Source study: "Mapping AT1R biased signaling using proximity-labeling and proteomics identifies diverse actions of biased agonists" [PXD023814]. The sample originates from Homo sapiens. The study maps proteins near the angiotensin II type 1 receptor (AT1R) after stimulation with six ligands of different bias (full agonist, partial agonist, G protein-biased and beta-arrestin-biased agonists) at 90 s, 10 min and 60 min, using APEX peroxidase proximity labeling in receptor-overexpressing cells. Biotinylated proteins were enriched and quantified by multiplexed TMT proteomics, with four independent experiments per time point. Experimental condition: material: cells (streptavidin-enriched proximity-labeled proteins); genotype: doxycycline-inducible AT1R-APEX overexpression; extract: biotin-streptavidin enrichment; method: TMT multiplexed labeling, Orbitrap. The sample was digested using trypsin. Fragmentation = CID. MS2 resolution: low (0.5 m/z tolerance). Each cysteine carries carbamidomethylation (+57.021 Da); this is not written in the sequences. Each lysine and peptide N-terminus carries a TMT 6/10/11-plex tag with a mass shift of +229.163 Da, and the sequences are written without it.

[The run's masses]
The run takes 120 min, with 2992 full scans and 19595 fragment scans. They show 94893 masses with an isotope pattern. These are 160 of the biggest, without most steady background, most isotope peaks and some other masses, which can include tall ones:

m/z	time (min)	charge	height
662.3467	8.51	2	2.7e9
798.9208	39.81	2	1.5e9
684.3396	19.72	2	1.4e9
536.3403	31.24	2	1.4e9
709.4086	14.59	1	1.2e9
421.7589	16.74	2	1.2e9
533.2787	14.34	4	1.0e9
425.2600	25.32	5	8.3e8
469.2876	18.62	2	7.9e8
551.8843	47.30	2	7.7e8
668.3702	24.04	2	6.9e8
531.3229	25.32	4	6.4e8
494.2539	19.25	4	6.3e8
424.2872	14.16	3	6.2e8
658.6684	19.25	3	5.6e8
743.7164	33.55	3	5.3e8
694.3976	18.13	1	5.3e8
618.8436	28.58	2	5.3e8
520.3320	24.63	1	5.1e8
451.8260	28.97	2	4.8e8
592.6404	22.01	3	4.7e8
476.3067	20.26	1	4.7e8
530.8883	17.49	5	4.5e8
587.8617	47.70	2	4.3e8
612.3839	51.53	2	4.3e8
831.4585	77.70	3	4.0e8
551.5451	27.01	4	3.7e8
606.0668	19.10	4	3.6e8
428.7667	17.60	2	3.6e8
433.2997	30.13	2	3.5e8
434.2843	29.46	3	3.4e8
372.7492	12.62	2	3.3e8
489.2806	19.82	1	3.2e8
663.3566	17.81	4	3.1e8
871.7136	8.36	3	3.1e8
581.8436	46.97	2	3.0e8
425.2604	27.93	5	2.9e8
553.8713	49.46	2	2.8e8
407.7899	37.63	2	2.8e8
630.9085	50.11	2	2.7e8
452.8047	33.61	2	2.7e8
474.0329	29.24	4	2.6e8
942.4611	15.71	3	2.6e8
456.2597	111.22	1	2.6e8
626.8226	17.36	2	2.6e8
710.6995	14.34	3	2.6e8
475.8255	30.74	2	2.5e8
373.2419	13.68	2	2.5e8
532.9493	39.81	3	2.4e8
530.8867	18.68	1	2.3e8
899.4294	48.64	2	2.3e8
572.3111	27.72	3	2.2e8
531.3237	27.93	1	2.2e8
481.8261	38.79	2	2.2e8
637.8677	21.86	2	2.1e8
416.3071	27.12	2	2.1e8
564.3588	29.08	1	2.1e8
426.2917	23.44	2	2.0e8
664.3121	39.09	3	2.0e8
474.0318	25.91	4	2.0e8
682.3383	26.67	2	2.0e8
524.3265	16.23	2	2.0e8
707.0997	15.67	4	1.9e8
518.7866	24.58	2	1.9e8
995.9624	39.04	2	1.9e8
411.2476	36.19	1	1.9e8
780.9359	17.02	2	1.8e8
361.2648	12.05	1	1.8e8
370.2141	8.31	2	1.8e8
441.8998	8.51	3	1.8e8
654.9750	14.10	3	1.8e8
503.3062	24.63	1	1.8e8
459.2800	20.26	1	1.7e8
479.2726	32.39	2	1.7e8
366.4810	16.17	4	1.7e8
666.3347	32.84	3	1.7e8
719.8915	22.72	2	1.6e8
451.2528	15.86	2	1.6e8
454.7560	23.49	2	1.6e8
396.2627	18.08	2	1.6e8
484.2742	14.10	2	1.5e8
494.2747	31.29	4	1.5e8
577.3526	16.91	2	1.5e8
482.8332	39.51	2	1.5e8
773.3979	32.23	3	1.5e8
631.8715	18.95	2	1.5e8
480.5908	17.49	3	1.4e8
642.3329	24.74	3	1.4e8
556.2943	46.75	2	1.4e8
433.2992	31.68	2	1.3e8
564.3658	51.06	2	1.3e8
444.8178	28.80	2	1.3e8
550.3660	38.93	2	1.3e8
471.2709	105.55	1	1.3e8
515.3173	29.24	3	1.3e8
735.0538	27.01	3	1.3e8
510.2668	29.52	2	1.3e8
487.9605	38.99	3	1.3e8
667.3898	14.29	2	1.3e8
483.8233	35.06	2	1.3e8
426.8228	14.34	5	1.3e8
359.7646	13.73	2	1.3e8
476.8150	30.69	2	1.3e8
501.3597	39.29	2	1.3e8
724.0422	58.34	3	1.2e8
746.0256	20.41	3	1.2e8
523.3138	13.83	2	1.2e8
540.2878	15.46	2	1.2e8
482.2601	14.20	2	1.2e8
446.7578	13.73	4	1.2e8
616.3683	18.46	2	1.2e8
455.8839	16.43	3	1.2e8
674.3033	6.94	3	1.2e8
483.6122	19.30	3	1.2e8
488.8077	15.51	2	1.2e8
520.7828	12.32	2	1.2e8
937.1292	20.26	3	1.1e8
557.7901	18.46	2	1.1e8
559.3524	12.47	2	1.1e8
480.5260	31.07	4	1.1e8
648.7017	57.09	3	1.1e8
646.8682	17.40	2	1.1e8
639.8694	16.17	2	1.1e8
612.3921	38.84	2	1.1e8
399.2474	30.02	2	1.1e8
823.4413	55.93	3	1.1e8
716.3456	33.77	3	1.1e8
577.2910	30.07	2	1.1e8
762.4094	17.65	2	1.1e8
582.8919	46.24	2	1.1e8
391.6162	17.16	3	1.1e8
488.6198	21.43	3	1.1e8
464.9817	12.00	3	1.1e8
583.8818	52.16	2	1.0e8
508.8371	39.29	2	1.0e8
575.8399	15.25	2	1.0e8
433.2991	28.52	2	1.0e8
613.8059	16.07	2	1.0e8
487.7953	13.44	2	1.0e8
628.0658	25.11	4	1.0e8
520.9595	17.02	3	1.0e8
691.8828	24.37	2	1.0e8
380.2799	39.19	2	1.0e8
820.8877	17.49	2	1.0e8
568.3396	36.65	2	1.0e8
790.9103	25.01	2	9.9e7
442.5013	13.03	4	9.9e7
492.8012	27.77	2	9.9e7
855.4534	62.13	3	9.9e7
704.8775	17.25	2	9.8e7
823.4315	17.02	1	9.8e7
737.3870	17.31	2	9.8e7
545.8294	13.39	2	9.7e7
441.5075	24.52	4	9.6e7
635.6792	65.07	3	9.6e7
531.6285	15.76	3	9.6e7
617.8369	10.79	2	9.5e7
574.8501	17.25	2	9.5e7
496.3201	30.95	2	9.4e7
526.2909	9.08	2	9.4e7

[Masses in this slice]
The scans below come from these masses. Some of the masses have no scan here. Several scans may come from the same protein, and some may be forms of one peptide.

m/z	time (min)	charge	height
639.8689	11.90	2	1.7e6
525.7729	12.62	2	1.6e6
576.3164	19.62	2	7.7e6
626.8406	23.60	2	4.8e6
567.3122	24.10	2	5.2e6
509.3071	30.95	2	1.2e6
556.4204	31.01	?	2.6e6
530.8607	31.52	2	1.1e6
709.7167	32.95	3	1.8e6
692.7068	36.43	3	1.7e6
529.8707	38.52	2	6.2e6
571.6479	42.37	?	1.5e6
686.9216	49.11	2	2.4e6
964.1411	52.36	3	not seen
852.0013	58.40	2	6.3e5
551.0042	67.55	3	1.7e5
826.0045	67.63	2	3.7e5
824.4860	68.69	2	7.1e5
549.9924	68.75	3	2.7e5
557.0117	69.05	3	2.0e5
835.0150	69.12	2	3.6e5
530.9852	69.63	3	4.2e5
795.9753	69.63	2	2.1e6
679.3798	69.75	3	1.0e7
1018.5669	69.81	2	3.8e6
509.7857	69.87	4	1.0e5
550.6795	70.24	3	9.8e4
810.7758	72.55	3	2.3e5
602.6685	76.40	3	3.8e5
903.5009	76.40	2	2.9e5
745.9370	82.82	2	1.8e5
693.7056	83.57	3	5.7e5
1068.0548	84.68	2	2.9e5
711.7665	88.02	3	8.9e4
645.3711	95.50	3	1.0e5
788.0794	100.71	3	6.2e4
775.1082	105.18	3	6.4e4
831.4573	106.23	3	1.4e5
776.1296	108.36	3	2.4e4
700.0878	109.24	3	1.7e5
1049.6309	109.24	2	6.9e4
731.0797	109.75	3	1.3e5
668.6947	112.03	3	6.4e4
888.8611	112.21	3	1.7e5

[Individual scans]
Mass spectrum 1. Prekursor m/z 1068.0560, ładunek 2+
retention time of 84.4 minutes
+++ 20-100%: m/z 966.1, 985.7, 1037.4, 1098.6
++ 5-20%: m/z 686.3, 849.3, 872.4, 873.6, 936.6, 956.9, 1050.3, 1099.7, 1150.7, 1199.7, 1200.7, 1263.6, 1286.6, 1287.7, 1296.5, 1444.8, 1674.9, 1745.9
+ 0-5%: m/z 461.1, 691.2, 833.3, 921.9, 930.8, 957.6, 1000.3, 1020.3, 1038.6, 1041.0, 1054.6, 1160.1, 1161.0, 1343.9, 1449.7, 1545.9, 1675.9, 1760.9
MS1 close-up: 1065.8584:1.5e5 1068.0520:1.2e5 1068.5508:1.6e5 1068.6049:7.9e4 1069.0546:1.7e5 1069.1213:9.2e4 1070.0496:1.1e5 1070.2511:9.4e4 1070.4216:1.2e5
ID: INTQWLLTSGTTEANAW
Chance of being right: 99%
Peaks accounted for: 461.1 -> y4 | 686.3 -> b4 | 691.2 -> y6 | 849.3 -> y8 | 872.4 -> b5 | 873.6 -> b5 M+1 | 936.6 -> y9 | 957.6 -> a6 | 985.7 -> b6 | 1020.3 -> y10-NH3 | 1037.4 -> y10 | 1098.6 -> b7 | 1099.7 -> b7 M+1 | 1150.7 -> y11 | 1199.7 -> b8 | 1200.7 -> b8 M+1 | 1263.6 -> y12 | 1286.6 -> b9 | 1287.7 -> b9 M+1 | 1343.9 -> b10 | 1444.8 -> b11 | 1449.7 -> y13 | 1545.9 -> b12 | 1674.9 -> b13 | 1675.9 -> b13 M+1 | 1745.9 -> b14

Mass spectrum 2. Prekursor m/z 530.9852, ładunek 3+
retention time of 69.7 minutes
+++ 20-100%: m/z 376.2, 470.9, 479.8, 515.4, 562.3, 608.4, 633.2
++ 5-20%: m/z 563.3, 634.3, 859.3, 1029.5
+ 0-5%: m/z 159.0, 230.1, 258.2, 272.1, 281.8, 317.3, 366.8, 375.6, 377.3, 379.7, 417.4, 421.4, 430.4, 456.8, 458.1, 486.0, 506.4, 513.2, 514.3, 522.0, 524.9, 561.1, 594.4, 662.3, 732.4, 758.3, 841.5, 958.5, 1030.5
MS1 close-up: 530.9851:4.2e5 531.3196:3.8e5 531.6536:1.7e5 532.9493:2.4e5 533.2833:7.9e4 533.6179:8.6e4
ID: TALGWTVAWK
Chance of being right: 99%
Peaks accounted for: 159.0 -> imm. W | 281.8 -> y2++ | 317.3 -> y3++ | 366.8 -> y4++ | 376.2 -> y1 | 377.3 -> y1 M+1 | 430.4 -> b6++ | 470.9 -> b7-H2O++ | 479.8 -> b7++ | 506.4 -> b8-H2O++ | 515.4 -> b8++ | 524.9 -> prec-H2O+++ | 562.3 -> y2 | 563.3 -> y2 M+1 | 608.4 -> b9++ | 633.2 -> y3 | 634.3 -> y3 M+1 | 732.4 -> y4 | 758.3 -> b5 | 859.3 -> b6 | 958.5 -> b7 | 1029.5 -> b8 | 1030.5 -> b8 M+1

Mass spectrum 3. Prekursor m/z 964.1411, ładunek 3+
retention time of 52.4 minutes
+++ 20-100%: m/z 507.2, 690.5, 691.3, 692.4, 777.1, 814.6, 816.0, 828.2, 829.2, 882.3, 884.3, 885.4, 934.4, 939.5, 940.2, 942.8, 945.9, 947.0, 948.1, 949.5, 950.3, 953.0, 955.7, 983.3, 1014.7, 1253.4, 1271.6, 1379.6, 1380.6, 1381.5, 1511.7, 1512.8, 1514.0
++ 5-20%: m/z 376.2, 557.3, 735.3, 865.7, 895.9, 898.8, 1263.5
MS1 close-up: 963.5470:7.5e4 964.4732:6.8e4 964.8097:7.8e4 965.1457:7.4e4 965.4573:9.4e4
ID: TPEGPGNMEQIQPEGIVGSMEHPAR
Chance of being right: 90%
Peaks accounted for: 507.2 -> b8++ | 557.3 -> b3 | 690.5 -> y13++ | 882.3 -> b7 | 884.3 -> y8 | 939.5 -> y17++ | 983.3 -> y9 | 1253.4 -> b10-NH3 | 1271.6 -> y24-H2O++ | 1379.6 -> y13 | 1511.7 -> b12 | 1512.8 -> b12 M+1

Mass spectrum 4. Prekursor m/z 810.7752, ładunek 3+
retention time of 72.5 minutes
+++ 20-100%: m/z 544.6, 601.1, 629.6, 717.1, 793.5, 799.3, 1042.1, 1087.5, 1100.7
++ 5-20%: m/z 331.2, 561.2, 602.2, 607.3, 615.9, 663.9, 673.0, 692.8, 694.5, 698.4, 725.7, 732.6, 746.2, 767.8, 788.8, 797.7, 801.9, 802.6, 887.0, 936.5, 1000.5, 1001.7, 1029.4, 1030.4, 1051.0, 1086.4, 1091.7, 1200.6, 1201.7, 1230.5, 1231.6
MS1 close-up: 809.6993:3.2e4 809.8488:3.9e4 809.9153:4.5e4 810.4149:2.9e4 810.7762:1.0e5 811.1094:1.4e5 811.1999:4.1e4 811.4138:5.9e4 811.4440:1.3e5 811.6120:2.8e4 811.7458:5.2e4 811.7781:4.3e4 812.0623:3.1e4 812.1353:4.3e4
ID: VQVQAFNAIGSGPWSQTVVGR
Chance of being right: 90%
Peaks accounted for: 331.2 -> y3 | 601.1 -> b9++ | 615.9 -> y12++ | 629.6 -> b10++ | 673.0 -> b11++ | 746.2 -> y7 | 1029.4 -> y9 | 1086.4 -> y10 | 1087.5 -> b8 | 1200.6 -> b9 | 1230.5 -> y12 | 1231.6 -> y12 M+1

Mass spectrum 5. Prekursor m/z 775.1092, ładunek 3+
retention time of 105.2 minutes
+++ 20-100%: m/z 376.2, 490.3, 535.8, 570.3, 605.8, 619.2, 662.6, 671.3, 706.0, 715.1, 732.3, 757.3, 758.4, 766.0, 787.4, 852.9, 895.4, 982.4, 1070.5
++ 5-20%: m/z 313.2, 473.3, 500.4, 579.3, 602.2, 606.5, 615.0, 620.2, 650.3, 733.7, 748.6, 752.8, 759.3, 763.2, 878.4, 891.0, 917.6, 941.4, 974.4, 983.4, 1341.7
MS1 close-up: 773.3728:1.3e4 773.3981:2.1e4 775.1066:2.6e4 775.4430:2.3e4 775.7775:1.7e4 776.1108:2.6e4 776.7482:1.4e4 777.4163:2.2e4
ID: MVVAQQLASALSYLENK
Chance of being right: 99%
Peaks accounted for: 376.2 -> y1 | 490.3 -> y2 | 500.4 -> b7++ | 535.8 -> b8++ | 570.3 -> b9-H2O++ | 579.3 -> b9++ | 605.8 -> b10-H2O++ | 615.0 -> b10++ | 619.2 -> y3 | 620.2 -> y3 M+1 | 662.6 -> y10++ or b11-H2O++ | 671.3 -> b11++ | 706.0 -> b12-H2O++ | 715.1 -> b12++ | 732.3 -> y4 | 787.4 -> b13-H2O++ | 852.9 -> b14++ | 878.4 -> y5-NH3 | 895.4 -> y5 | 917.6 -> b15++ | 974.4 -> b16++ | 982.4 -> y6 | 983.4 -> y6 M+1 | 1070.5 -> b8 | 1341.7 -> b11

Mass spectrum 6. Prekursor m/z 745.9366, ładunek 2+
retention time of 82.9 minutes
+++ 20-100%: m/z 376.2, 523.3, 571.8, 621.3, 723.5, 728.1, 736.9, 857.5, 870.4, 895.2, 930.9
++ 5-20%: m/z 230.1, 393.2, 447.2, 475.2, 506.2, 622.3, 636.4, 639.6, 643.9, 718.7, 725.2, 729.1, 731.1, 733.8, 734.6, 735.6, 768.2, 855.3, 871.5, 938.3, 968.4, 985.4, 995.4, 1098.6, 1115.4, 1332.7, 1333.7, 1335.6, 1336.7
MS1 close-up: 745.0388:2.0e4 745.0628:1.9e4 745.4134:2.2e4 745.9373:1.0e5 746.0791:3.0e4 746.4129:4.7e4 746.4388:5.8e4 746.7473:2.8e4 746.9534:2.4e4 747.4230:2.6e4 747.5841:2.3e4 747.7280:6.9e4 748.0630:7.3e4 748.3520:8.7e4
ID: YLDFSLFK
Chance of being right: 99%
Peaks accounted for: 376.2 -> y1 | 393.2 -> b1 | 506.2 -> b2 | 523.3 -> y2 | 621.3 -> b3 | 622.3 -> b3 M+1 | 636.4 -> y3 | 723.5 -> y4 | 736.9 -> prec-H2O++ | 768.2 -> b4 | 855.3 -> b5 | 870.4 -> y5 | 871.5 -> y5 M+1 | 968.4 -> b6 | 985.4 -> y6 | 1098.6 -> y7 | 1115.4 -> b7

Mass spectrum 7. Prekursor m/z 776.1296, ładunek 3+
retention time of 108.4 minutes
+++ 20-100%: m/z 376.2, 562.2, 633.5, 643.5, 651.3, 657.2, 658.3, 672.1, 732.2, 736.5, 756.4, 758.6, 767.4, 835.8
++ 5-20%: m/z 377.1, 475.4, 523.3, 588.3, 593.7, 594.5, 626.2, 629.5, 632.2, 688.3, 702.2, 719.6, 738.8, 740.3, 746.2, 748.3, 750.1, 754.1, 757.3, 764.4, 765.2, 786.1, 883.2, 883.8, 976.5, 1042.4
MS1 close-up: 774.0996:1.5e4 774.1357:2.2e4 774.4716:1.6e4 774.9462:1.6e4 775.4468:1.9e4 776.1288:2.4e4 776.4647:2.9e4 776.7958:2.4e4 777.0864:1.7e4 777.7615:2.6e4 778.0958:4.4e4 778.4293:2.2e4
ID: VLGSAGLVFLVGEVVPAAVSGR
Chance of being right: 60%
Not ruled out: anything else (prob. 40%)
Peaks accounted for: 643.5 -> b11++ | 657.2 -> y7 or b5 | 672.1 -> b12++ | 736.5 -> b13++ | 756.4 -> y8 | 757.3 -> y8 M+1 | 786.1 -> b14++ | 835.8 -> y17++ or b15++ | 883.8 -> b16++

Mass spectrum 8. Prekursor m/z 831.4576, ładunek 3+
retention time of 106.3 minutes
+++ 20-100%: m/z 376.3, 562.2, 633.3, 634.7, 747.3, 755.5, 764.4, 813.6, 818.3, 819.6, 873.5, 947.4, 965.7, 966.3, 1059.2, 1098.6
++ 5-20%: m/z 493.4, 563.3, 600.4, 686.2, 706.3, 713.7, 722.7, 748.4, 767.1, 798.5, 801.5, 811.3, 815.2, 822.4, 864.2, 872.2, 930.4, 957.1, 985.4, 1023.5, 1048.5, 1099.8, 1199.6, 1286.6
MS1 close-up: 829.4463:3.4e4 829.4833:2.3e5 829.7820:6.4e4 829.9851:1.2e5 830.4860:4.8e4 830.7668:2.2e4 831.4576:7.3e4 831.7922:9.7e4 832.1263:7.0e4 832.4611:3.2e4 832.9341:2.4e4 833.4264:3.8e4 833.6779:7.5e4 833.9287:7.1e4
Compared with scan 1, this peptide measures about 357.25 Da heavier. The peaks in common include that scan's b4, b6, b7, b8 and b9. Shifted by that mass: that scan's y4 to 818.3 (y5 here), y6 to 1048.5 (y7 here).
ID: INTQWLLTSGTTEANAWK
Chance of being right: 99%
Peaks accounted for: 376.3 -> y1 | 493.4 -> b6++ | 562.2 -> y2 | 563.3 -> y2 M+1 | 600.4 -> b8++ | 633.3 -> y3 | 634.7 -> b9-H2O++ | 686.2 -> b4 | 713.7 -> b11-H2O++ | 722.7 -> b11++ | 747.3 -> y4 | 748.4 -> y4 M+1 | 764.4 -> b12-H2O++ | 811.3 -> y13++ | 818.3 -> y5 | 873.5 -> b14++ | 930.4 -> b15++ or y6-NH3 | 947.4 -> y6 | 957.1 -> b16-H2O++ | 966.3 -> b16++ | 985.4 -> b6 | 1048.5 -> y7 | 1059.2 -> b17++ | 1098.6 -> b7 | 1099.8 -> b7 M+1 | 1199.6 -> b8 | 1286.6 -> b9

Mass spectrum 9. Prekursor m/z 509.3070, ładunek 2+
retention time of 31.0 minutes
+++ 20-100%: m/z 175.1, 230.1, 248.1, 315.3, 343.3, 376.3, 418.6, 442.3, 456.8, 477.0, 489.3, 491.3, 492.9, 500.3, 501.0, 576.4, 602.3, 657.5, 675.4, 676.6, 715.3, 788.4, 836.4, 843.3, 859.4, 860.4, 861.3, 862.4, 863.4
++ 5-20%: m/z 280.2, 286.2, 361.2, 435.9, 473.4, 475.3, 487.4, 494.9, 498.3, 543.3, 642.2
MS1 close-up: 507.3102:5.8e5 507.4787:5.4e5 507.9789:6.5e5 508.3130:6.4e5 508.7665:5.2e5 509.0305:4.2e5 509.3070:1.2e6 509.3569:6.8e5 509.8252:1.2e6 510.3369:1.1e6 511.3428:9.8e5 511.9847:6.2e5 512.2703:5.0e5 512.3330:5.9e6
ID: MGALLQR
Chance of being right: 99%
Peaks accounted for: 175.1 -> y1 | 286.2 -> y2-NH3 | 361.2 -> b1 | 489.3 -> b3 | 500.3 -> prec-H2O++ | 602.3 -> b4 | 657.5 -> y6 | 715.3 -> b5 | 843.3 -> b6

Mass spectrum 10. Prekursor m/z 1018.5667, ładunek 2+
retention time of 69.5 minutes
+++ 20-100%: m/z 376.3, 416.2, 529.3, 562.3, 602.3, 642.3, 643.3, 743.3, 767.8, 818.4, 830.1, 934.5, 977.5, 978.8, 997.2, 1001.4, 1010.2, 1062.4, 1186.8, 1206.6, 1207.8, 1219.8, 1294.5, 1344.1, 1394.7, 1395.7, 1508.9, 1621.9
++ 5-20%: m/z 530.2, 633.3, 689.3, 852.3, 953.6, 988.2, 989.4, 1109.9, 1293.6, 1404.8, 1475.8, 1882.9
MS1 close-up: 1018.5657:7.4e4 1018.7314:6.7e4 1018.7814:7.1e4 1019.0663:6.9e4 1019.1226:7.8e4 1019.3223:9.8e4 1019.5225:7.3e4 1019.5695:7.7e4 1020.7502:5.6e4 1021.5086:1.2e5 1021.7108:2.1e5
Relative to scan 8, the neutral mass is about 456.23 Da lighter. Shared peaks include scan 8's y1, y2, y3 and y5. Moved by the same mass: that scan's b6 to 529.3 (b2 here), b7 to 642.3 (b3 here), b8 to 743.3 (b4 here).
ID: WLLTSGTTEANAWK
Chance of being right: 99%
Peaks accounted for: 376.3 -> y1 | 416.2 -> b1 | 529.3 -> b2 | 530.2 -> b2 M+1 | 562.3 -> y2 | 633.3 -> y3 | 642.3 -> b3 | 743.3 -> b4 | 818.4 -> y5 | 1206.6 -> y9 | 1293.6 -> y10 | 1394.7 -> y11

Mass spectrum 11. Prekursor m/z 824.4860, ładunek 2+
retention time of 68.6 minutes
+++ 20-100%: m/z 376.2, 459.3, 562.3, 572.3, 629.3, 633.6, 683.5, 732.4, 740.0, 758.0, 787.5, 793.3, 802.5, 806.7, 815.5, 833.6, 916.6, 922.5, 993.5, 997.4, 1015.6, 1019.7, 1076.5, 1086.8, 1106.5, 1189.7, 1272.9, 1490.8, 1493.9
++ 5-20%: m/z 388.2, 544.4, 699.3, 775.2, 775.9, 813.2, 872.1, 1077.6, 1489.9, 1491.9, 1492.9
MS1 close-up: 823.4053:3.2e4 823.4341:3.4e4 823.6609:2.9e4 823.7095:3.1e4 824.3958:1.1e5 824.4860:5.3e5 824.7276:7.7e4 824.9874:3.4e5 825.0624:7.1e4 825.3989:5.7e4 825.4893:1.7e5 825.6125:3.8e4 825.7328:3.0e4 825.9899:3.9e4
Against scan 2, the neutral mass is about 57.02 Da heavier. The peaks in common include that scan's y1, y2, y3 and y4. Moved by the same mass: that scan's b6 to 916.6 (b7 here), b7 to 1015.6 (b8 here), b8 to 1086.8 (b9 here).
ID: GTALGWTVAWK
Chance of being right: 99%
Peaks accounted for: 376.2 -> y1 | 388.2 -> b2 | 459.3 -> b3 | 544.4 -> a4 or y2-H2O | 562.3 -> y2 | 572.3 -> b4 | 629.3 -> b5 | 633.6 -> y3 | 732.4 -> y4 | 787.5 -> a6 | 833.6 -> y5 | 916.6 -> b7 | 997.4 -> b8-H2O | 1015.6 -> b8 | 1019.7 -> y6 | 1076.5 -> y7 | 1077.6 -> y7 M+1 | 1086.8 -> b9 | 1189.7 -> y8 | 1272.9 -> b10

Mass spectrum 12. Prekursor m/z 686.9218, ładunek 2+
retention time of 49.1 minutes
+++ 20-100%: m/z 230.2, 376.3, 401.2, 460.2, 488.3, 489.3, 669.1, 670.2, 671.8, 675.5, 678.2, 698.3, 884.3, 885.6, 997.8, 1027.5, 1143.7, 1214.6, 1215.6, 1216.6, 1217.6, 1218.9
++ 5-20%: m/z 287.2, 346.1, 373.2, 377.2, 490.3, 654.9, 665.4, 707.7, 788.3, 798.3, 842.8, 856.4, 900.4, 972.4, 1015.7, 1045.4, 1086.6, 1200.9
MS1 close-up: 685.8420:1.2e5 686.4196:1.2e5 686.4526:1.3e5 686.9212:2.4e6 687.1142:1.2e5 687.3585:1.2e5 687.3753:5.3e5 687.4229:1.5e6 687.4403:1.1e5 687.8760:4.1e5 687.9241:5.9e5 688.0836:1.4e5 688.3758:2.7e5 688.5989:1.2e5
ID: GNSPLWLK
Chance of being right: 99%
Peaks accounted for: 287.2 -> b1 | 373.2 -> a2 | 376.3 -> y1 | 377.2 -> y1 M+1 | 401.2 -> b2 | 460.2 -> a3 | 488.3 -> b3 | 489.3 -> y2 | 490.3 -> y2 M+1 | 675.5 -> y3 | 678.2 -> prec-H2O++ | 698.3 -> b5 | 788.3 -> y4 | 856.4 -> a6 | 884.3 -> b6 | 885.6 -> y5 | 972.4 -> y6 | 997.8 -> b7 | 1086.6 -> y7

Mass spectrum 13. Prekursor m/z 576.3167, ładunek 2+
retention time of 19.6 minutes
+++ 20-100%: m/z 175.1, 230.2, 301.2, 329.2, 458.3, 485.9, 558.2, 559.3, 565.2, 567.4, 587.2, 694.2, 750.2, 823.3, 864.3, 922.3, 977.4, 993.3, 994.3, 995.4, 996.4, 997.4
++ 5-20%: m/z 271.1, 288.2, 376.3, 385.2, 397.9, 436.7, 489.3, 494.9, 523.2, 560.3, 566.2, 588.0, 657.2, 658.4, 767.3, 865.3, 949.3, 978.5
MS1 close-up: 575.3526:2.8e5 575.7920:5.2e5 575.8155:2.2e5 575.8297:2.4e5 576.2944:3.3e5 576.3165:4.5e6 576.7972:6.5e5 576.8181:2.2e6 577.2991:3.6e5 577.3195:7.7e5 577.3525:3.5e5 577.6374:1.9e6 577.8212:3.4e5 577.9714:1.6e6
ID: VEEYNLR
Chance of being right: 99%
Peaks accounted for: 175.1 -> y1 | 271.1 -> y2-NH3 | 288.2 -> y2 | 301.2 -> a1 | 329.2 -> b1 | 385.2 -> y3-NH3 | 458.3 -> b2 | 565.2 -> y4 | 566.2 -> y4 M+1 | 567.4 -> prec-H2O++ | 587.2 -> b3 | 588.0 -> b3 M+1 | 694.2 -> y5 | 750.2 -> b4 | 823.3 -> y6 | 864.3 -> b5 | 865.3 -> b5 M+1 | 977.4 -> b6 | 978.5 -> b6 M+1

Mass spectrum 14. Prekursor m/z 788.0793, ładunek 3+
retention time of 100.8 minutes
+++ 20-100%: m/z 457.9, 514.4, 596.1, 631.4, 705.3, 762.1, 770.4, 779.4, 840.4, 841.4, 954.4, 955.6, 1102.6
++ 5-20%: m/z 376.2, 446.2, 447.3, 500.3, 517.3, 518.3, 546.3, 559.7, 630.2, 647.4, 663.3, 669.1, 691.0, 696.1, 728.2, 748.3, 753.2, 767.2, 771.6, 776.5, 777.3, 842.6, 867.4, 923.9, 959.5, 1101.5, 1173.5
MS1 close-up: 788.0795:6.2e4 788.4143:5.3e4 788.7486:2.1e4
ID: DMHDWLYAFNPLLAGTIR
Chance of being right: 99%
Peaks accounted for: 446.2 -> y4 | 457.9 -> b5++ | 514.4 -> b6++ | 517.3 -> y5 | 596.1 -> b7++ | 630.2 -> y6 | 631.4 -> b8++ | 728.2 -> b4 | 762.1 -> b10++ | 840.4 -> y8 | 841.4 -> y8 M+1 | 923.9 -> b13++ | 954.4 -> y9 | 1101.5 -> y10

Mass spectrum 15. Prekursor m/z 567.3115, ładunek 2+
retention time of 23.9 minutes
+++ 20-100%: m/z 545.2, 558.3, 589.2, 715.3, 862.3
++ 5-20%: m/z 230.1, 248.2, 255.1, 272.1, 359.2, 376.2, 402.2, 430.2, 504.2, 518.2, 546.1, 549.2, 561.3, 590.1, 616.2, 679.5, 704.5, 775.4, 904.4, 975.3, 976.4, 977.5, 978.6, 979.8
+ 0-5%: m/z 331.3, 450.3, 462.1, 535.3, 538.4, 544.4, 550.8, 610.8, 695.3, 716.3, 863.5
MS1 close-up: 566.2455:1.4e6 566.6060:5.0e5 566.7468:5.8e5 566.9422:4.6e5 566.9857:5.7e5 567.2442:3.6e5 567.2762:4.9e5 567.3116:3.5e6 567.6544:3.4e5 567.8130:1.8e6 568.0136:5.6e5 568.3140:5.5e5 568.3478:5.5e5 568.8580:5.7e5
ID: EADAVFPR
Chance of being right: 99%
Peaks accounted for: 255.1 -> y2-NH3 | 272.1 -> y2 | 359.2 -> b1 | 430.2 -> b2 | 518.2 -> y4 | 545.2 -> b3 | 546.1 -> b3 M+1 | 558.3 -> prec-H2O++ | 589.2 -> y5 | 590.1 -> y5 M+1 | 616.2 -> b4 | 715.3 -> b5 | 716.3 -> b5 M+1 | 775.4 -> y7 | 862.3 -> b6

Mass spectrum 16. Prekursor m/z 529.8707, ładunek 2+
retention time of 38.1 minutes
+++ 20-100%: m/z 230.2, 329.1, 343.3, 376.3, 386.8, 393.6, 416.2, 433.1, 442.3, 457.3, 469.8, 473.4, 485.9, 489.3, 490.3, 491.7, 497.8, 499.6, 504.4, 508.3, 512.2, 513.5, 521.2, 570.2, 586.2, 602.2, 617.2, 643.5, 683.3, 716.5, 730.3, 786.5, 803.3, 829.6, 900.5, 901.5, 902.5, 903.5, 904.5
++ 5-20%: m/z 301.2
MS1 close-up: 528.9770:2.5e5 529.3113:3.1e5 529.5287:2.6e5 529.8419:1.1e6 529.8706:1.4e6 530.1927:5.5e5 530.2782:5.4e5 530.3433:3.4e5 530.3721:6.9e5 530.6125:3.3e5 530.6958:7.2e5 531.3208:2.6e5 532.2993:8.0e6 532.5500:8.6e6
ID: none found

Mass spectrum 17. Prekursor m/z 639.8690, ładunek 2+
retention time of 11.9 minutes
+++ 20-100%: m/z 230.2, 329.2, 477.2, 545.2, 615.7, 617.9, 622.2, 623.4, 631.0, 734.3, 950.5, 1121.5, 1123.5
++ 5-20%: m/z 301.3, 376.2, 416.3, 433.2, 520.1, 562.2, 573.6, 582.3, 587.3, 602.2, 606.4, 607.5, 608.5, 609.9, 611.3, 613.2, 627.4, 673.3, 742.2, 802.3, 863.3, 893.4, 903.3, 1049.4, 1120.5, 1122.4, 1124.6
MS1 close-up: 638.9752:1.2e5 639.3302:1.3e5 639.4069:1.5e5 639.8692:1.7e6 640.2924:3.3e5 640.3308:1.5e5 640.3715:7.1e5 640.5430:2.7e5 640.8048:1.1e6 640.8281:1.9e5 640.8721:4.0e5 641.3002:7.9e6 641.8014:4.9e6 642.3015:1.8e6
ID: VSEGAETK
Chance of being right: 99%
Peaks accounted for: 301.3 -> a1 | 329.2 -> b1 | 376.2 -> y1 | 416.3 -> b2 | 477.2 -> y2 | 545.2 -> b3 | 602.2 -> b4 | 606.4 -> y3 | 631.0 -> prec-H2O++ | 673.3 -> b5 | 734.3 -> y5 | 802.3 -> b6 | 863.3 -> y6 | 903.3 -> b7 | 950.5 -> y7

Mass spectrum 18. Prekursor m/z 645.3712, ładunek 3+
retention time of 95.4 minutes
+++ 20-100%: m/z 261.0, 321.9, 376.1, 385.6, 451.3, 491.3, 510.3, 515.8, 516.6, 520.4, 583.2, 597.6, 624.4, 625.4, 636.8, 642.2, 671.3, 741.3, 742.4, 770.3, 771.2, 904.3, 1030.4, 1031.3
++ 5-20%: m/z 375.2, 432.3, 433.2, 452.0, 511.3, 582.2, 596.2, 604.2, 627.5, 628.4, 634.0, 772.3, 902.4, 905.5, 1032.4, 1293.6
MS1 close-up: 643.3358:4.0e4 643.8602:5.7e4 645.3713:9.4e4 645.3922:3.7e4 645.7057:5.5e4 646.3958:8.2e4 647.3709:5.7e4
ID: SLQLVMEYVPLGSLR
Chance of being right: 99%
Peaks accounted for: 375.2 -> y3 | 385.6 -> b5++ | 451.3 -> b6++ | 515.8 -> b7++ | 583.2 -> y10++ | 597.6 -> b8++ | 642.2 -> y6 | 671.3 -> b4 | 741.3 -> y7 | 770.3 -> b5 | 771.2 -> b5 M+1 | 904.3 -> y8 | 1030.4 -> b7

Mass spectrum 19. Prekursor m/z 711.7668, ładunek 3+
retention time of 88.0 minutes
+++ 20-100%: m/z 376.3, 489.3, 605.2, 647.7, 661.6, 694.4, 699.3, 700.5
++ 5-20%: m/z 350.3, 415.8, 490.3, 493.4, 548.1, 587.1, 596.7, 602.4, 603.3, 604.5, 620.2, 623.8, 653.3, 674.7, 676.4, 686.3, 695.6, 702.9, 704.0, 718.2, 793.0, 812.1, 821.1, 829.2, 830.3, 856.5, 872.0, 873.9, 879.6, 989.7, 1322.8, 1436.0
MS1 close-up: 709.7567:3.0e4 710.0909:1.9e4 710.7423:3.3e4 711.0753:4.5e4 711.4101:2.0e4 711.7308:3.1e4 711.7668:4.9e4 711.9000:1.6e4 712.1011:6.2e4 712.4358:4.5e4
ID: SFRPTFENLIPILK
Chance of being right: 99%
Peaks accounted for: 376.3 -> y1 | 489.3 -> y2 | 490.3 -> y2 M+1 | 548.1 -> b7++ | 602.4 -> y3 | 605.2 -> b8++ | 620.2 -> b3 | 661.6 -> b9++ | 699.3 -> y4 | 718.2 -> b10++ | 879.6 -> b13++

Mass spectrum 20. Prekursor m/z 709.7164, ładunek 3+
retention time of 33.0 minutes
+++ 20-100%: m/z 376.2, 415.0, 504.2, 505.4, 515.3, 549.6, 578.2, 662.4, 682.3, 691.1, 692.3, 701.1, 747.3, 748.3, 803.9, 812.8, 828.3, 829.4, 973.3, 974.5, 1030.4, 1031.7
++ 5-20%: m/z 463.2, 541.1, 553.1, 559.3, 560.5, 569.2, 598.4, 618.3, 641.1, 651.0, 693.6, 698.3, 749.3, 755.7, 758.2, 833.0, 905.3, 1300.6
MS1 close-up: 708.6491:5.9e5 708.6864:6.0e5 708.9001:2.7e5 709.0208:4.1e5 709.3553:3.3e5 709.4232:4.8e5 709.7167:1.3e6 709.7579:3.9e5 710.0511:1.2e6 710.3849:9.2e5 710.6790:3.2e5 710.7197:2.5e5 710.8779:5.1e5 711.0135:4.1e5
ID: SSITEPEGPN[Deamidated]GPNIQK
Chance of being right: 60%
Not ruled out: SSITEPEGPNGPN[Deamidated]IQK (prob. 20%); anything else (prob. 20%)
Peaks accounted for, taking the likeliest candidate: 376.2 -> y1 | 504.2 -> y2 | 505.4 -> y2 M+1 | 549.6 -> y8++ | 578.2 -> y9++ | 618.3 -> b4 | 641.1 -> b11-H2O++ | 691.1 -> y11++ | 747.3 -> b5 | 748.3 -> b5 M+1 | 755.7 -> b13++ or y12++ | 812.8 -> b14++ | 828.3 -> y5 | 973.3 -> b7 | 1030.4 -> b8

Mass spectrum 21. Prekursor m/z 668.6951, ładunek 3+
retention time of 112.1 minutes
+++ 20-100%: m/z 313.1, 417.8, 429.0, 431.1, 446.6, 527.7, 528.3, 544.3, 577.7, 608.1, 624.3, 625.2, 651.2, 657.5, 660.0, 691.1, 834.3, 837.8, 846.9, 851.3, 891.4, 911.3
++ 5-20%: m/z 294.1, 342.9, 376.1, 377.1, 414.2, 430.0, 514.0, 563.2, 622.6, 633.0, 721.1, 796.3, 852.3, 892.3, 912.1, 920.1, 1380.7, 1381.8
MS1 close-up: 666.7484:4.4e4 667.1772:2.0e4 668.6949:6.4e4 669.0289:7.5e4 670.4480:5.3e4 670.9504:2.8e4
ID: SFADALGYVNLPLTFF
Chance of being right: 99%
Peaks accounted for: 313.1 -> y2 | 414.2 -> y3 | 527.7 -> b8++ | 577.7 -> b9++ | 624.3 -> y5 | 691.1 -> b11++ | 721.1 -> b5 | 796.3 -> b13++ | 834.3 -> b6 or y7-NH3 | 846.9 -> b14++ | 851.3 -> y7 | 852.3 -> y7 M+1 | 891.4 -> b7 | 892.3 -> b7 M+1 | 920.1 -> b15++ | 1380.7 -> b11

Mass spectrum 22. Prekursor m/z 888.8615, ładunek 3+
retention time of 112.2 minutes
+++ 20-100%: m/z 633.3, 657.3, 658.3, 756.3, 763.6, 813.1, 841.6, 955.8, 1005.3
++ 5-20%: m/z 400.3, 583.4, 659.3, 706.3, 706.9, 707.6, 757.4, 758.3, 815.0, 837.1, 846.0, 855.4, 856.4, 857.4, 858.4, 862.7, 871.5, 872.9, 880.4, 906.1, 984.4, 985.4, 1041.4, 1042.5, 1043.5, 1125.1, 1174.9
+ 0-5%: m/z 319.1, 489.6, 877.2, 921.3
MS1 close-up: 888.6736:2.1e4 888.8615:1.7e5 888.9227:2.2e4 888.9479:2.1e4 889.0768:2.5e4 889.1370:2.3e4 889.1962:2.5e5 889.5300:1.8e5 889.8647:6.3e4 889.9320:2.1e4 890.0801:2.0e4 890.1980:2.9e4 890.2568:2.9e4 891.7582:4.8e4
ID: AVPAVLGSAGLVFLVGEVVPAAVSGR
Chance of being right: 90%
Peaks accounted for: 319.1 -> y3 | 400.3 -> b2 | 657.3 -> y7 | 706.9 -> b13++ | 756.3 -> y8 | 855.4 -> y9 | 871.5 -> y18++ | 984.4 -> y10 | 1041.4 -> y11

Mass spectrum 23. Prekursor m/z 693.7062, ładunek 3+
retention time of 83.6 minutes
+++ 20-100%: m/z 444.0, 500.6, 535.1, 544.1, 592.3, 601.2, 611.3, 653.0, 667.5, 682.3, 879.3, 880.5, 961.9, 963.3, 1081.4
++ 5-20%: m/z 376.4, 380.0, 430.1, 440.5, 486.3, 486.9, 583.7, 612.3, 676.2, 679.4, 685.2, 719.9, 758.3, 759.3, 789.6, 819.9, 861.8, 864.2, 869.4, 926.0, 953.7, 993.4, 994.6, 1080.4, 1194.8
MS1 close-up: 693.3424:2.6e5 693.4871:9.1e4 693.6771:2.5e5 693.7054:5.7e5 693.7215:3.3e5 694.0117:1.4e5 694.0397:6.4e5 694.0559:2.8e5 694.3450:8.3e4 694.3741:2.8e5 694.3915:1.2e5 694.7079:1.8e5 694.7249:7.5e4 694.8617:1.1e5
ID: PFHFQISNPEFAFLR
Chance of being right: 99%
Peaks accounted for: 440.5 -> y7++ | 444.0 -> b5++ | 500.6 -> b6++ | 544.1 -> b7++ | 601.2 -> b8++ | 611.3 -> b3 | 612.3 -> b3 M+1 | 653.0 -> y5 or y11-NH3++ | 758.3 -> b4 | 879.3 -> y7 | 993.4 -> y8 | 1080.4 -> y9

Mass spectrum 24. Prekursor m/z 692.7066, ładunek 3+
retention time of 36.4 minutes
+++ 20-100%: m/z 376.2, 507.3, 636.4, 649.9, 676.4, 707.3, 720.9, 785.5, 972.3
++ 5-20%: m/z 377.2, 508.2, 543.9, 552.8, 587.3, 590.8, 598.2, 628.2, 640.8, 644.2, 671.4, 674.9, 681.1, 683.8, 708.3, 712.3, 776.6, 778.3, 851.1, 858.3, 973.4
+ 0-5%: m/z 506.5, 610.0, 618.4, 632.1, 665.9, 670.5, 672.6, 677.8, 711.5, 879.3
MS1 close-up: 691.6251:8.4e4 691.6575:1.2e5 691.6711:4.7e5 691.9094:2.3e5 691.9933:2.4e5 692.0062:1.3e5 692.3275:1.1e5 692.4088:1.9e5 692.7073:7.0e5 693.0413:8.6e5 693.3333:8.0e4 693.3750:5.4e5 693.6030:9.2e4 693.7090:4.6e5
ID: AVEVTENPQTAAEMK
Chance of being right: 99%
Peaks accounted for: 376.2 -> y1 | 377.2 -> y1 M+1 | 507.3 -> y2 | 508.2 -> y2 M+1 | 543.9 -> y8-H2O++ | 552.8 -> y8++ | 610.0 -> y9++ | 628.2 -> b4 | 636.4 -> y3 | 640.8 -> b10-H2O++ | 649.9 -> b10++ | 676.4 -> b11-H2O++ | 707.3 -> y4 | 708.3 -> y4 M+1 | 720.9 -> b12++ | 778.3 -> y5 | 785.5 -> b13++ | 851.1 -> b14++ | 858.3 -> b6 | 972.3 -> b7 | 973.4 -> b7 M+1

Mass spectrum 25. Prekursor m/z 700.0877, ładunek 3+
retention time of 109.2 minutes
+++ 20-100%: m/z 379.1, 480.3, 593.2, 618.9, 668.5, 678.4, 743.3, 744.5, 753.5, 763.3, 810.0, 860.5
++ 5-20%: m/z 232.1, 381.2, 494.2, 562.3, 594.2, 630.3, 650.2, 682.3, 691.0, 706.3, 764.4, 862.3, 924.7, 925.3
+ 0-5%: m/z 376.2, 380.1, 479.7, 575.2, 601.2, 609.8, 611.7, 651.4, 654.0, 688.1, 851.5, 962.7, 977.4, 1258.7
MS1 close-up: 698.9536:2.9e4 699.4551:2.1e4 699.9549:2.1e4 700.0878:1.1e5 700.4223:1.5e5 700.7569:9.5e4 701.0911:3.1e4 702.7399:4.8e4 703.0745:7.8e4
ID: SLSLLPPDALVGLITFGR
Chance of being right: 99%
Peaks accounted for: 232.1 -> y2 | 379.1 -> y3 | 380.1 -> y3 M+1 | 480.3 -> y4 | 562.3 -> b9++ | 575.2 -> y5-H2O | 593.2 -> y5 | 594.2 -> y5 M+1 | 609.8 -> b10-H2O++ | 618.9 -> b10++ | 630.3 -> b4 | 668.5 -> b11++ | 678.4 -> y13++ | 706.3 -> y6 | 743.3 -> b5 | 744.5 -> b5 M+1 | 753.5 -> b13++ | 763.3 -> y7 | 764.4 -> y7 M+1 | 810.0 -> b14++ | 851.5 -> b15-H2O++ | 860.5 -> b15++ | 862.3 -> y8 | 962.7 -> b17++ | 1258.7 -> y12

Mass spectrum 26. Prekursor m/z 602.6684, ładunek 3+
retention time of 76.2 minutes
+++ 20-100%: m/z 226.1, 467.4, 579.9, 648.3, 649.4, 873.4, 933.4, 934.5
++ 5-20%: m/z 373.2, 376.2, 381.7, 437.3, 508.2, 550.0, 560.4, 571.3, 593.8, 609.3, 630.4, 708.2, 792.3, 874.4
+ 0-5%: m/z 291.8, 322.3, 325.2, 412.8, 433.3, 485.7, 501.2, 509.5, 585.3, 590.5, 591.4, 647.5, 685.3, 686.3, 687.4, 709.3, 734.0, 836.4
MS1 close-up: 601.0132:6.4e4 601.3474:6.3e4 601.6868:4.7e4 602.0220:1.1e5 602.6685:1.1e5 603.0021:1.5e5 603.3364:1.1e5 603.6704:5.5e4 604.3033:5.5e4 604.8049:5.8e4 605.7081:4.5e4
ID: IASFPQPQVTWFR
Chance of being right: 99%
Peaks accounted for: 322.3 -> y2 | 373.2 -> b5++ | 437.3 -> b6++ | 467.4 -> y7++ | 485.7 -> b7++ | 501.2 -> b3 | 508.2 -> y3 | 550.0 -> b8++ | 571.3 -> y9-NH3++ or y9-H2O++ | 579.9 -> y9++ | 609.3 -> y4 | 630.4 -> b4-H2O | 648.3 -> b4 | 649.4 -> b4 M+1 | 708.2 -> y5 | 709.3 -> y5 M+1 | 734.0 -> b11-H2O++ | 836.4 -> y6 | 873.4 -> b6 | 874.4 -> b6 M+1 | 933.4 -> y7 | 934.5 -> y7 M+1

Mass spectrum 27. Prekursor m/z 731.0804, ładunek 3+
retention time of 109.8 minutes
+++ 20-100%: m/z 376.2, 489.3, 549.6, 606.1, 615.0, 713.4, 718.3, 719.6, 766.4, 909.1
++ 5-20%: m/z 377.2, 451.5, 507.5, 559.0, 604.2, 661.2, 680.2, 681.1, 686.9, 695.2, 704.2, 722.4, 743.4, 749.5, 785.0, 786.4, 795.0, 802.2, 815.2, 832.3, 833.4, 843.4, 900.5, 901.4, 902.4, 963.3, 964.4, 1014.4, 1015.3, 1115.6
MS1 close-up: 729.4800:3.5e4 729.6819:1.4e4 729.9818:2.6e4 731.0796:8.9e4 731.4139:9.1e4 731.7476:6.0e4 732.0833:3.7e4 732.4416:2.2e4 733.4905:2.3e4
ID: DALCLVLTLMNGGDLK
Chance of being right: 90%
Not ruled out: DALCLVLTIMNGGDLK (prob. 10%)
Peaks accounted for, taking the likeliest candidate: 376.2 -> y1 | 377.2 -> y1 M+1 | 451.5 -> b6++ | 489.3 -> y2 | 549.6 -> b8-H2O++ | 604.2 -> y3 | 615.0 -> b9++ | 661.2 -> y4 | 680.2 -> b10++ | 695.2 -> y11++ | 718.3 -> y5 | 802.2 -> b5 | 832.3 -> y6 | 833.4 -> y6 M+1 | 901.4 -> b6 | 902.4 -> b6 M+1 | 963.3 -> y7 | 1014.4 -> b7 | 1115.6 -> b8

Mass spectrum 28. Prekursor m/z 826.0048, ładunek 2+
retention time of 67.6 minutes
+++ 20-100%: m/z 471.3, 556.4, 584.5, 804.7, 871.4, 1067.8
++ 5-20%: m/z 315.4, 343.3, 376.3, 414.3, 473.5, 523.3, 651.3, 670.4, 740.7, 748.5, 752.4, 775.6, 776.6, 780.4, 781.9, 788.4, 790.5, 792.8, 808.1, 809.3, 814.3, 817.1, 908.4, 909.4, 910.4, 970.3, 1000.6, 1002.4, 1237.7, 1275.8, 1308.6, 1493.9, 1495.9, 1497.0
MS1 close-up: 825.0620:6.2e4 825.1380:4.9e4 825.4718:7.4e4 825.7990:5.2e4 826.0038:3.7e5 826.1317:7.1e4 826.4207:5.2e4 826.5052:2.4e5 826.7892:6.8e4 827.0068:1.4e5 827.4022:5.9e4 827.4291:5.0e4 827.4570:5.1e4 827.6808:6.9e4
ID: LAGLPVGYQFK
Chance of being right: 99%
Peaks accounted for: 315.4 -> a1 | 343.3 -> b1 | 376.3 -> y1 | 414.3 -> b2 | 471.3 -> b3 | 523.3 -> y2 | 556.4 -> a4 | 584.5 -> b4 | 651.3 -> y3 | 752.4 -> a6 | 780.4 -> b6 | 814.3 -> y4 | 817.1 -> prec-H2O++ | 871.4 -> y5 | 1000.6 -> b8 | 1067.8 -> y7 | 1237.7 -> y9 | 1275.8 -> b10 | 1308.6 -> y10

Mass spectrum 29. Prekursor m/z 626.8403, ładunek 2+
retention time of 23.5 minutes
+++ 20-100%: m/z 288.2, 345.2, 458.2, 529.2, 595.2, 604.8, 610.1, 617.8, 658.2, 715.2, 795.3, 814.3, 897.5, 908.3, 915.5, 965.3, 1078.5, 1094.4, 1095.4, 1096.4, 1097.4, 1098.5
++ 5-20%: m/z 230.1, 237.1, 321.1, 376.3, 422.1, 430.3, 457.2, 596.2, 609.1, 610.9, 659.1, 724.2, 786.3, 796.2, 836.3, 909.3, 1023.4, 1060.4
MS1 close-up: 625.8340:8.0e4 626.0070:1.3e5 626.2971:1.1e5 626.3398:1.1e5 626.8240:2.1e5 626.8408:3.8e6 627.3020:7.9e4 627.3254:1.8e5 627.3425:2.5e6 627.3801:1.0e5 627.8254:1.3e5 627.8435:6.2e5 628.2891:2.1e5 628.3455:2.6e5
ID: DLAEGVTYR
Chance of being right: 99%
Peaks accounted for: 321.1 -> y2-NH3 | 345.2 -> b1 | 422.1 -> y3-NH3 | 430.3 -> a2 | 458.2 -> b2 | 529.2 -> b3 | 595.2 -> y5 | 596.2 -> y5 M+1 | 617.8 -> prec-H2O++ | 658.2 -> b4 | 659.1 -> b4 M+1 | 715.2 -> b5 | 724.2 -> y6 | 786.3 -> a6 | 795.3 -> y7 | 796.2 -> y7 M+1 | 814.3 -> b6 | 908.3 -> y8 | 909.3 -> y8 M+1 | 915.5 -> b7 | 1060.4 -> b8-H2O | 1078.5 -> b8

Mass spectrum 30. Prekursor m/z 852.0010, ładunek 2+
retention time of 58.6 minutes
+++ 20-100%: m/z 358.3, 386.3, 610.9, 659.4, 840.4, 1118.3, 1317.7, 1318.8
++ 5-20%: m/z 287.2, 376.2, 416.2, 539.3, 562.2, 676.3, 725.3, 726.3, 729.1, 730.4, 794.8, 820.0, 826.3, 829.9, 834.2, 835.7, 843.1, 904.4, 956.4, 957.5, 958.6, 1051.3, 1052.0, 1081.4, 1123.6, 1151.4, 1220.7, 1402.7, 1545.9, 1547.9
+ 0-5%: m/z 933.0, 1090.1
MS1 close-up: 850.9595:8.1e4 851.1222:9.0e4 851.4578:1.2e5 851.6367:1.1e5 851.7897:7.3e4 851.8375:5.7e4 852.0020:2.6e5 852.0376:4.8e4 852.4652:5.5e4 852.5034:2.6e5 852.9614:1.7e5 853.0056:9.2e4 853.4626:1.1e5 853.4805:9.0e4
ID: GVPPPSITWYK
Chance of being right: 99%
Peaks accounted for: 287.2 -> b1 | 358.3 -> a2 or y1-H2O | 376.2 -> y1 | 386.3 -> b2 | 539.3 -> y2 | 610.9 -> y8++ | 659.4 -> y9++ or b5-H2O | 725.3 -> y3 | 826.3 -> y4 | 843.1 -> prec-H2O++ | 1123.6 -> y7 | 1220.7 -> y8 | 1317.7 -> y9 | 1318.8 -> y9 M+1

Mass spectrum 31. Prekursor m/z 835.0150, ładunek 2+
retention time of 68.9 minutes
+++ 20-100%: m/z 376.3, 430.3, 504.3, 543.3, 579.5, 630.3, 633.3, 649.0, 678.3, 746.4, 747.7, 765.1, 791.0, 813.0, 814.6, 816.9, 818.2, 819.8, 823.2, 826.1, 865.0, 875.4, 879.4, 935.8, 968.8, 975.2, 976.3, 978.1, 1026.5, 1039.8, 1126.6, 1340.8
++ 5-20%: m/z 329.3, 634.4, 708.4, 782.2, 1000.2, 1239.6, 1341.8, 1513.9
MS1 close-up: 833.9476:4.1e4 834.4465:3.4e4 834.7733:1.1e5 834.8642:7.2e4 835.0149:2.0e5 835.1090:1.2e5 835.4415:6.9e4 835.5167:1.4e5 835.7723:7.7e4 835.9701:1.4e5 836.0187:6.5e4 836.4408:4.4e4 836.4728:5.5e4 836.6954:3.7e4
ID: VTISPQLLLATQR
Chance of being right: 99%
Peaks accounted for: 329.3 -> b1 | 430.3 -> b2 | 543.3 -> b3 | 630.3 -> b4 | 814.6 -> y7 | 826.1 -> prec-H2O++ | 968.8 -> b7 | 1039.8 -> y9 | 1126.6 -> y10 | 1239.6 -> y11 | 1340.8 -> y12 | 1341.8 -> y12 M+1

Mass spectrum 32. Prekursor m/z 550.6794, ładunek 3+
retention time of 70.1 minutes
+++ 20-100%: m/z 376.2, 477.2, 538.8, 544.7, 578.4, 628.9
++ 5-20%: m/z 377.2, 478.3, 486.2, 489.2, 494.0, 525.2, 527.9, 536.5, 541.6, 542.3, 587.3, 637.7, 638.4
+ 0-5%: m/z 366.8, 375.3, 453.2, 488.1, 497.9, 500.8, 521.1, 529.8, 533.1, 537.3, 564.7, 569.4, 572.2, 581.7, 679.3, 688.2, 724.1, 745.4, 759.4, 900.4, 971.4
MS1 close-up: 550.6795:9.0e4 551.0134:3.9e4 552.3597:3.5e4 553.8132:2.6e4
ID: IILSPFATTTK
Chance of being right: 99%
Peaks accounted for: 376.2 -> y1 | 477.2 -> y2 | 478.3 -> y2 M+1 | 486.2 -> b7++ | 489.2 -> y7-NH3++ or y7-H2O++ | 497.9 -> y7++ | 544.7 -> prec-H2O+++ | 569.4 -> b3 | 578.4 -> y3 | 587.3 -> b9++ | 628.9 -> b10-H2O++ | 637.7 -> b10++ | 679.3 -> y4

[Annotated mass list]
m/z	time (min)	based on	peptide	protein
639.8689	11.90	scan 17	VSEGAETK	ERICH5
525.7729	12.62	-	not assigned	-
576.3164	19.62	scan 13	VEEYNLR	MARVELD2
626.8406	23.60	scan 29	DLAEGVTYR	SDK2
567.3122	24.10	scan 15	EADAVFPR	MARVELD2
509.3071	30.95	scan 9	MGALLQR	SDK2 (or a close relative)
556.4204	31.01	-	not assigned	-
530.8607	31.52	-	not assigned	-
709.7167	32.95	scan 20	SSITEPEGPN[Deamidated]GPNIQK (site uncertain)	TP53BP2
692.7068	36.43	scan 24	AVEVTENPQTAAEMK	ERICH5
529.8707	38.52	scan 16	not assigned	-
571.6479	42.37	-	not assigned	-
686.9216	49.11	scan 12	GNSPLWLK	SDK2
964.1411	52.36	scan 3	TPEGPGNMEQIQPEGIVGSMEHPAR	ERICH5
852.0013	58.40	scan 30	GVPPPSITWYK	SDK2
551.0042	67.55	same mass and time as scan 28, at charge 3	LAGLPVGYQFK	SDK2
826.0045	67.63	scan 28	LAGLPVGYQFK	SDK2
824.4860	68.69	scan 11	GTALGWTVAWK	Streptavidin (P22629) of Streptomyces avidinii, a contaminant
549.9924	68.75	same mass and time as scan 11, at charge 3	GTALGWTVAWK	Streptavidin (P22629) of Streptomyces avidinii, a contaminant
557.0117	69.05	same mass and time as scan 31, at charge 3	VTISPQLLLATQR	CNNM3
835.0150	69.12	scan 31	VTISPQLLLATQR	CNNM3
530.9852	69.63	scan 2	TALGWTVAWK	Streptavidin (P22629) of Streptomyces avidinii, a contaminant
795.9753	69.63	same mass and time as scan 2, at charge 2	TALGWTVAWK	Streptavidin (P22629) of Streptomyces avidinii, a contaminant
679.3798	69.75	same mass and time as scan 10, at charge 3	WLLTSGTTEANAWK	Streptavidin (P22629) of Streptomyces avidinii, a contaminant
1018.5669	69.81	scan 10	WLLTSGTTEANAWK	Streptavidin (P22629) of Streptomyces avidinii, a contaminant
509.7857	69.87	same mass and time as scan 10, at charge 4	WLLTSGTTEANAWK	Streptavidin (P22629) of Streptomyces avidinii, a contaminant
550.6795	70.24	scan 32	IILSPFATTTK	SH3BP4
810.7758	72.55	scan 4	VQVQAFNAIGSGPWSQTVVGR	SDK2
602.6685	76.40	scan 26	IASFPQPQVTWFR	SDK2
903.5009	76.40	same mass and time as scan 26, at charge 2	IASFPQPQVTWFR	SDK2
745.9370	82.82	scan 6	YLDFSLFK	SLC16A7
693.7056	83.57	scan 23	PFHFQISNPEFAFLR	PLCG1
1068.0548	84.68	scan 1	INTQWLLTSGTTEANAW	Streptavidin (P22629) of Streptomyces avidinii, a contaminant
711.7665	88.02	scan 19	SFRPTFENLIPILK	TYK2
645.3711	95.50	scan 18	SLQLVMEYVPLGSLR	TYK2
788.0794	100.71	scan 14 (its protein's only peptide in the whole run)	DMHDWLYAFNPLLAGTIR	KIF1A (rests on one peptide)
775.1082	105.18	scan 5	MVVAQQLASALSYLENK	TYK2
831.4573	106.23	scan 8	INTQWLLTSGTTEANAWK	Streptavidin (P22629) of Streptomyces avidinii, a contaminant
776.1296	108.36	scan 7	VLGSAGLVFLVGEVVPAAVSGR (uncertain)	CNNM3, if the peptide is right
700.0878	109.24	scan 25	SLSLLPPDALVGLITFGR	SEC23B
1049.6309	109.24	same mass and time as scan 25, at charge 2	SLSLLPPDALVGLITFGR	SEC23B
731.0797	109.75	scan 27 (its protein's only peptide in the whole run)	DALCLVLTLMNGGDLK	GRK6 (or a close relative) (rests on one peptide)
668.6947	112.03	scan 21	SFADALGYVNLPLTFF	SH3BP4
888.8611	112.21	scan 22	AVPAVLGSAGLVFLVGEVVPAAVSGR	CNNM3

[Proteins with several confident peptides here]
- Scans 1, 2, 8, 10 and 11: 5 peptides of Streptavidin (P22629, Streptomyces avidinii), a common contaminant. These scans cover residues 94-104 and 128-145 of its 183 residues.
- Scans 3, 17 and 24: 3 peptides of Glutamate-rich protein 5 (ERICH5, Q6P6B1). These scans cover residues 172-186, 289-313 and 353-360 of its 374 residues.
- Scans 4, 9, 12, 26, 28, 29 and 30: 7 peptides of Protein sidekick-2 (SDK2, Q58EX2). These scans cover residues 97-103, 137-149, 334-344, 732-742, 1173-1193, 1780-1787 and 1790-1798 of its 2172 residues. 1 of the peptides could also come from a close relative.
- Scans 5, 18 and 19: 3 peptides of Non-receptor tyrosine-protein kinase TYK2 (TYK2, P29597). These scans cover residues 712-728, 973-987 and 1157-1170 of its 1187 residues.
- Scans 13 and 15: 2 peptides of MARVEL domain-containing protein 2 (MARVELD2, Q8N4S9). These scans cover residues 149-156 and 176-182 of its 558 residues.
- Scans 21 and 32: 2 peptides of SH3 domain-binding protein 4 (SH3BP4, Q9P0V3). These scans cover residues 634-644 and 771-786 of its 963 residues.
- Scans 22 and 31: 2 peptides of Metal transporter CNNM3 (CNNM3, Q8NE01). These scans cover residues 221-246 and 490-502 of its 707 residues. Scan 7 may belong here too.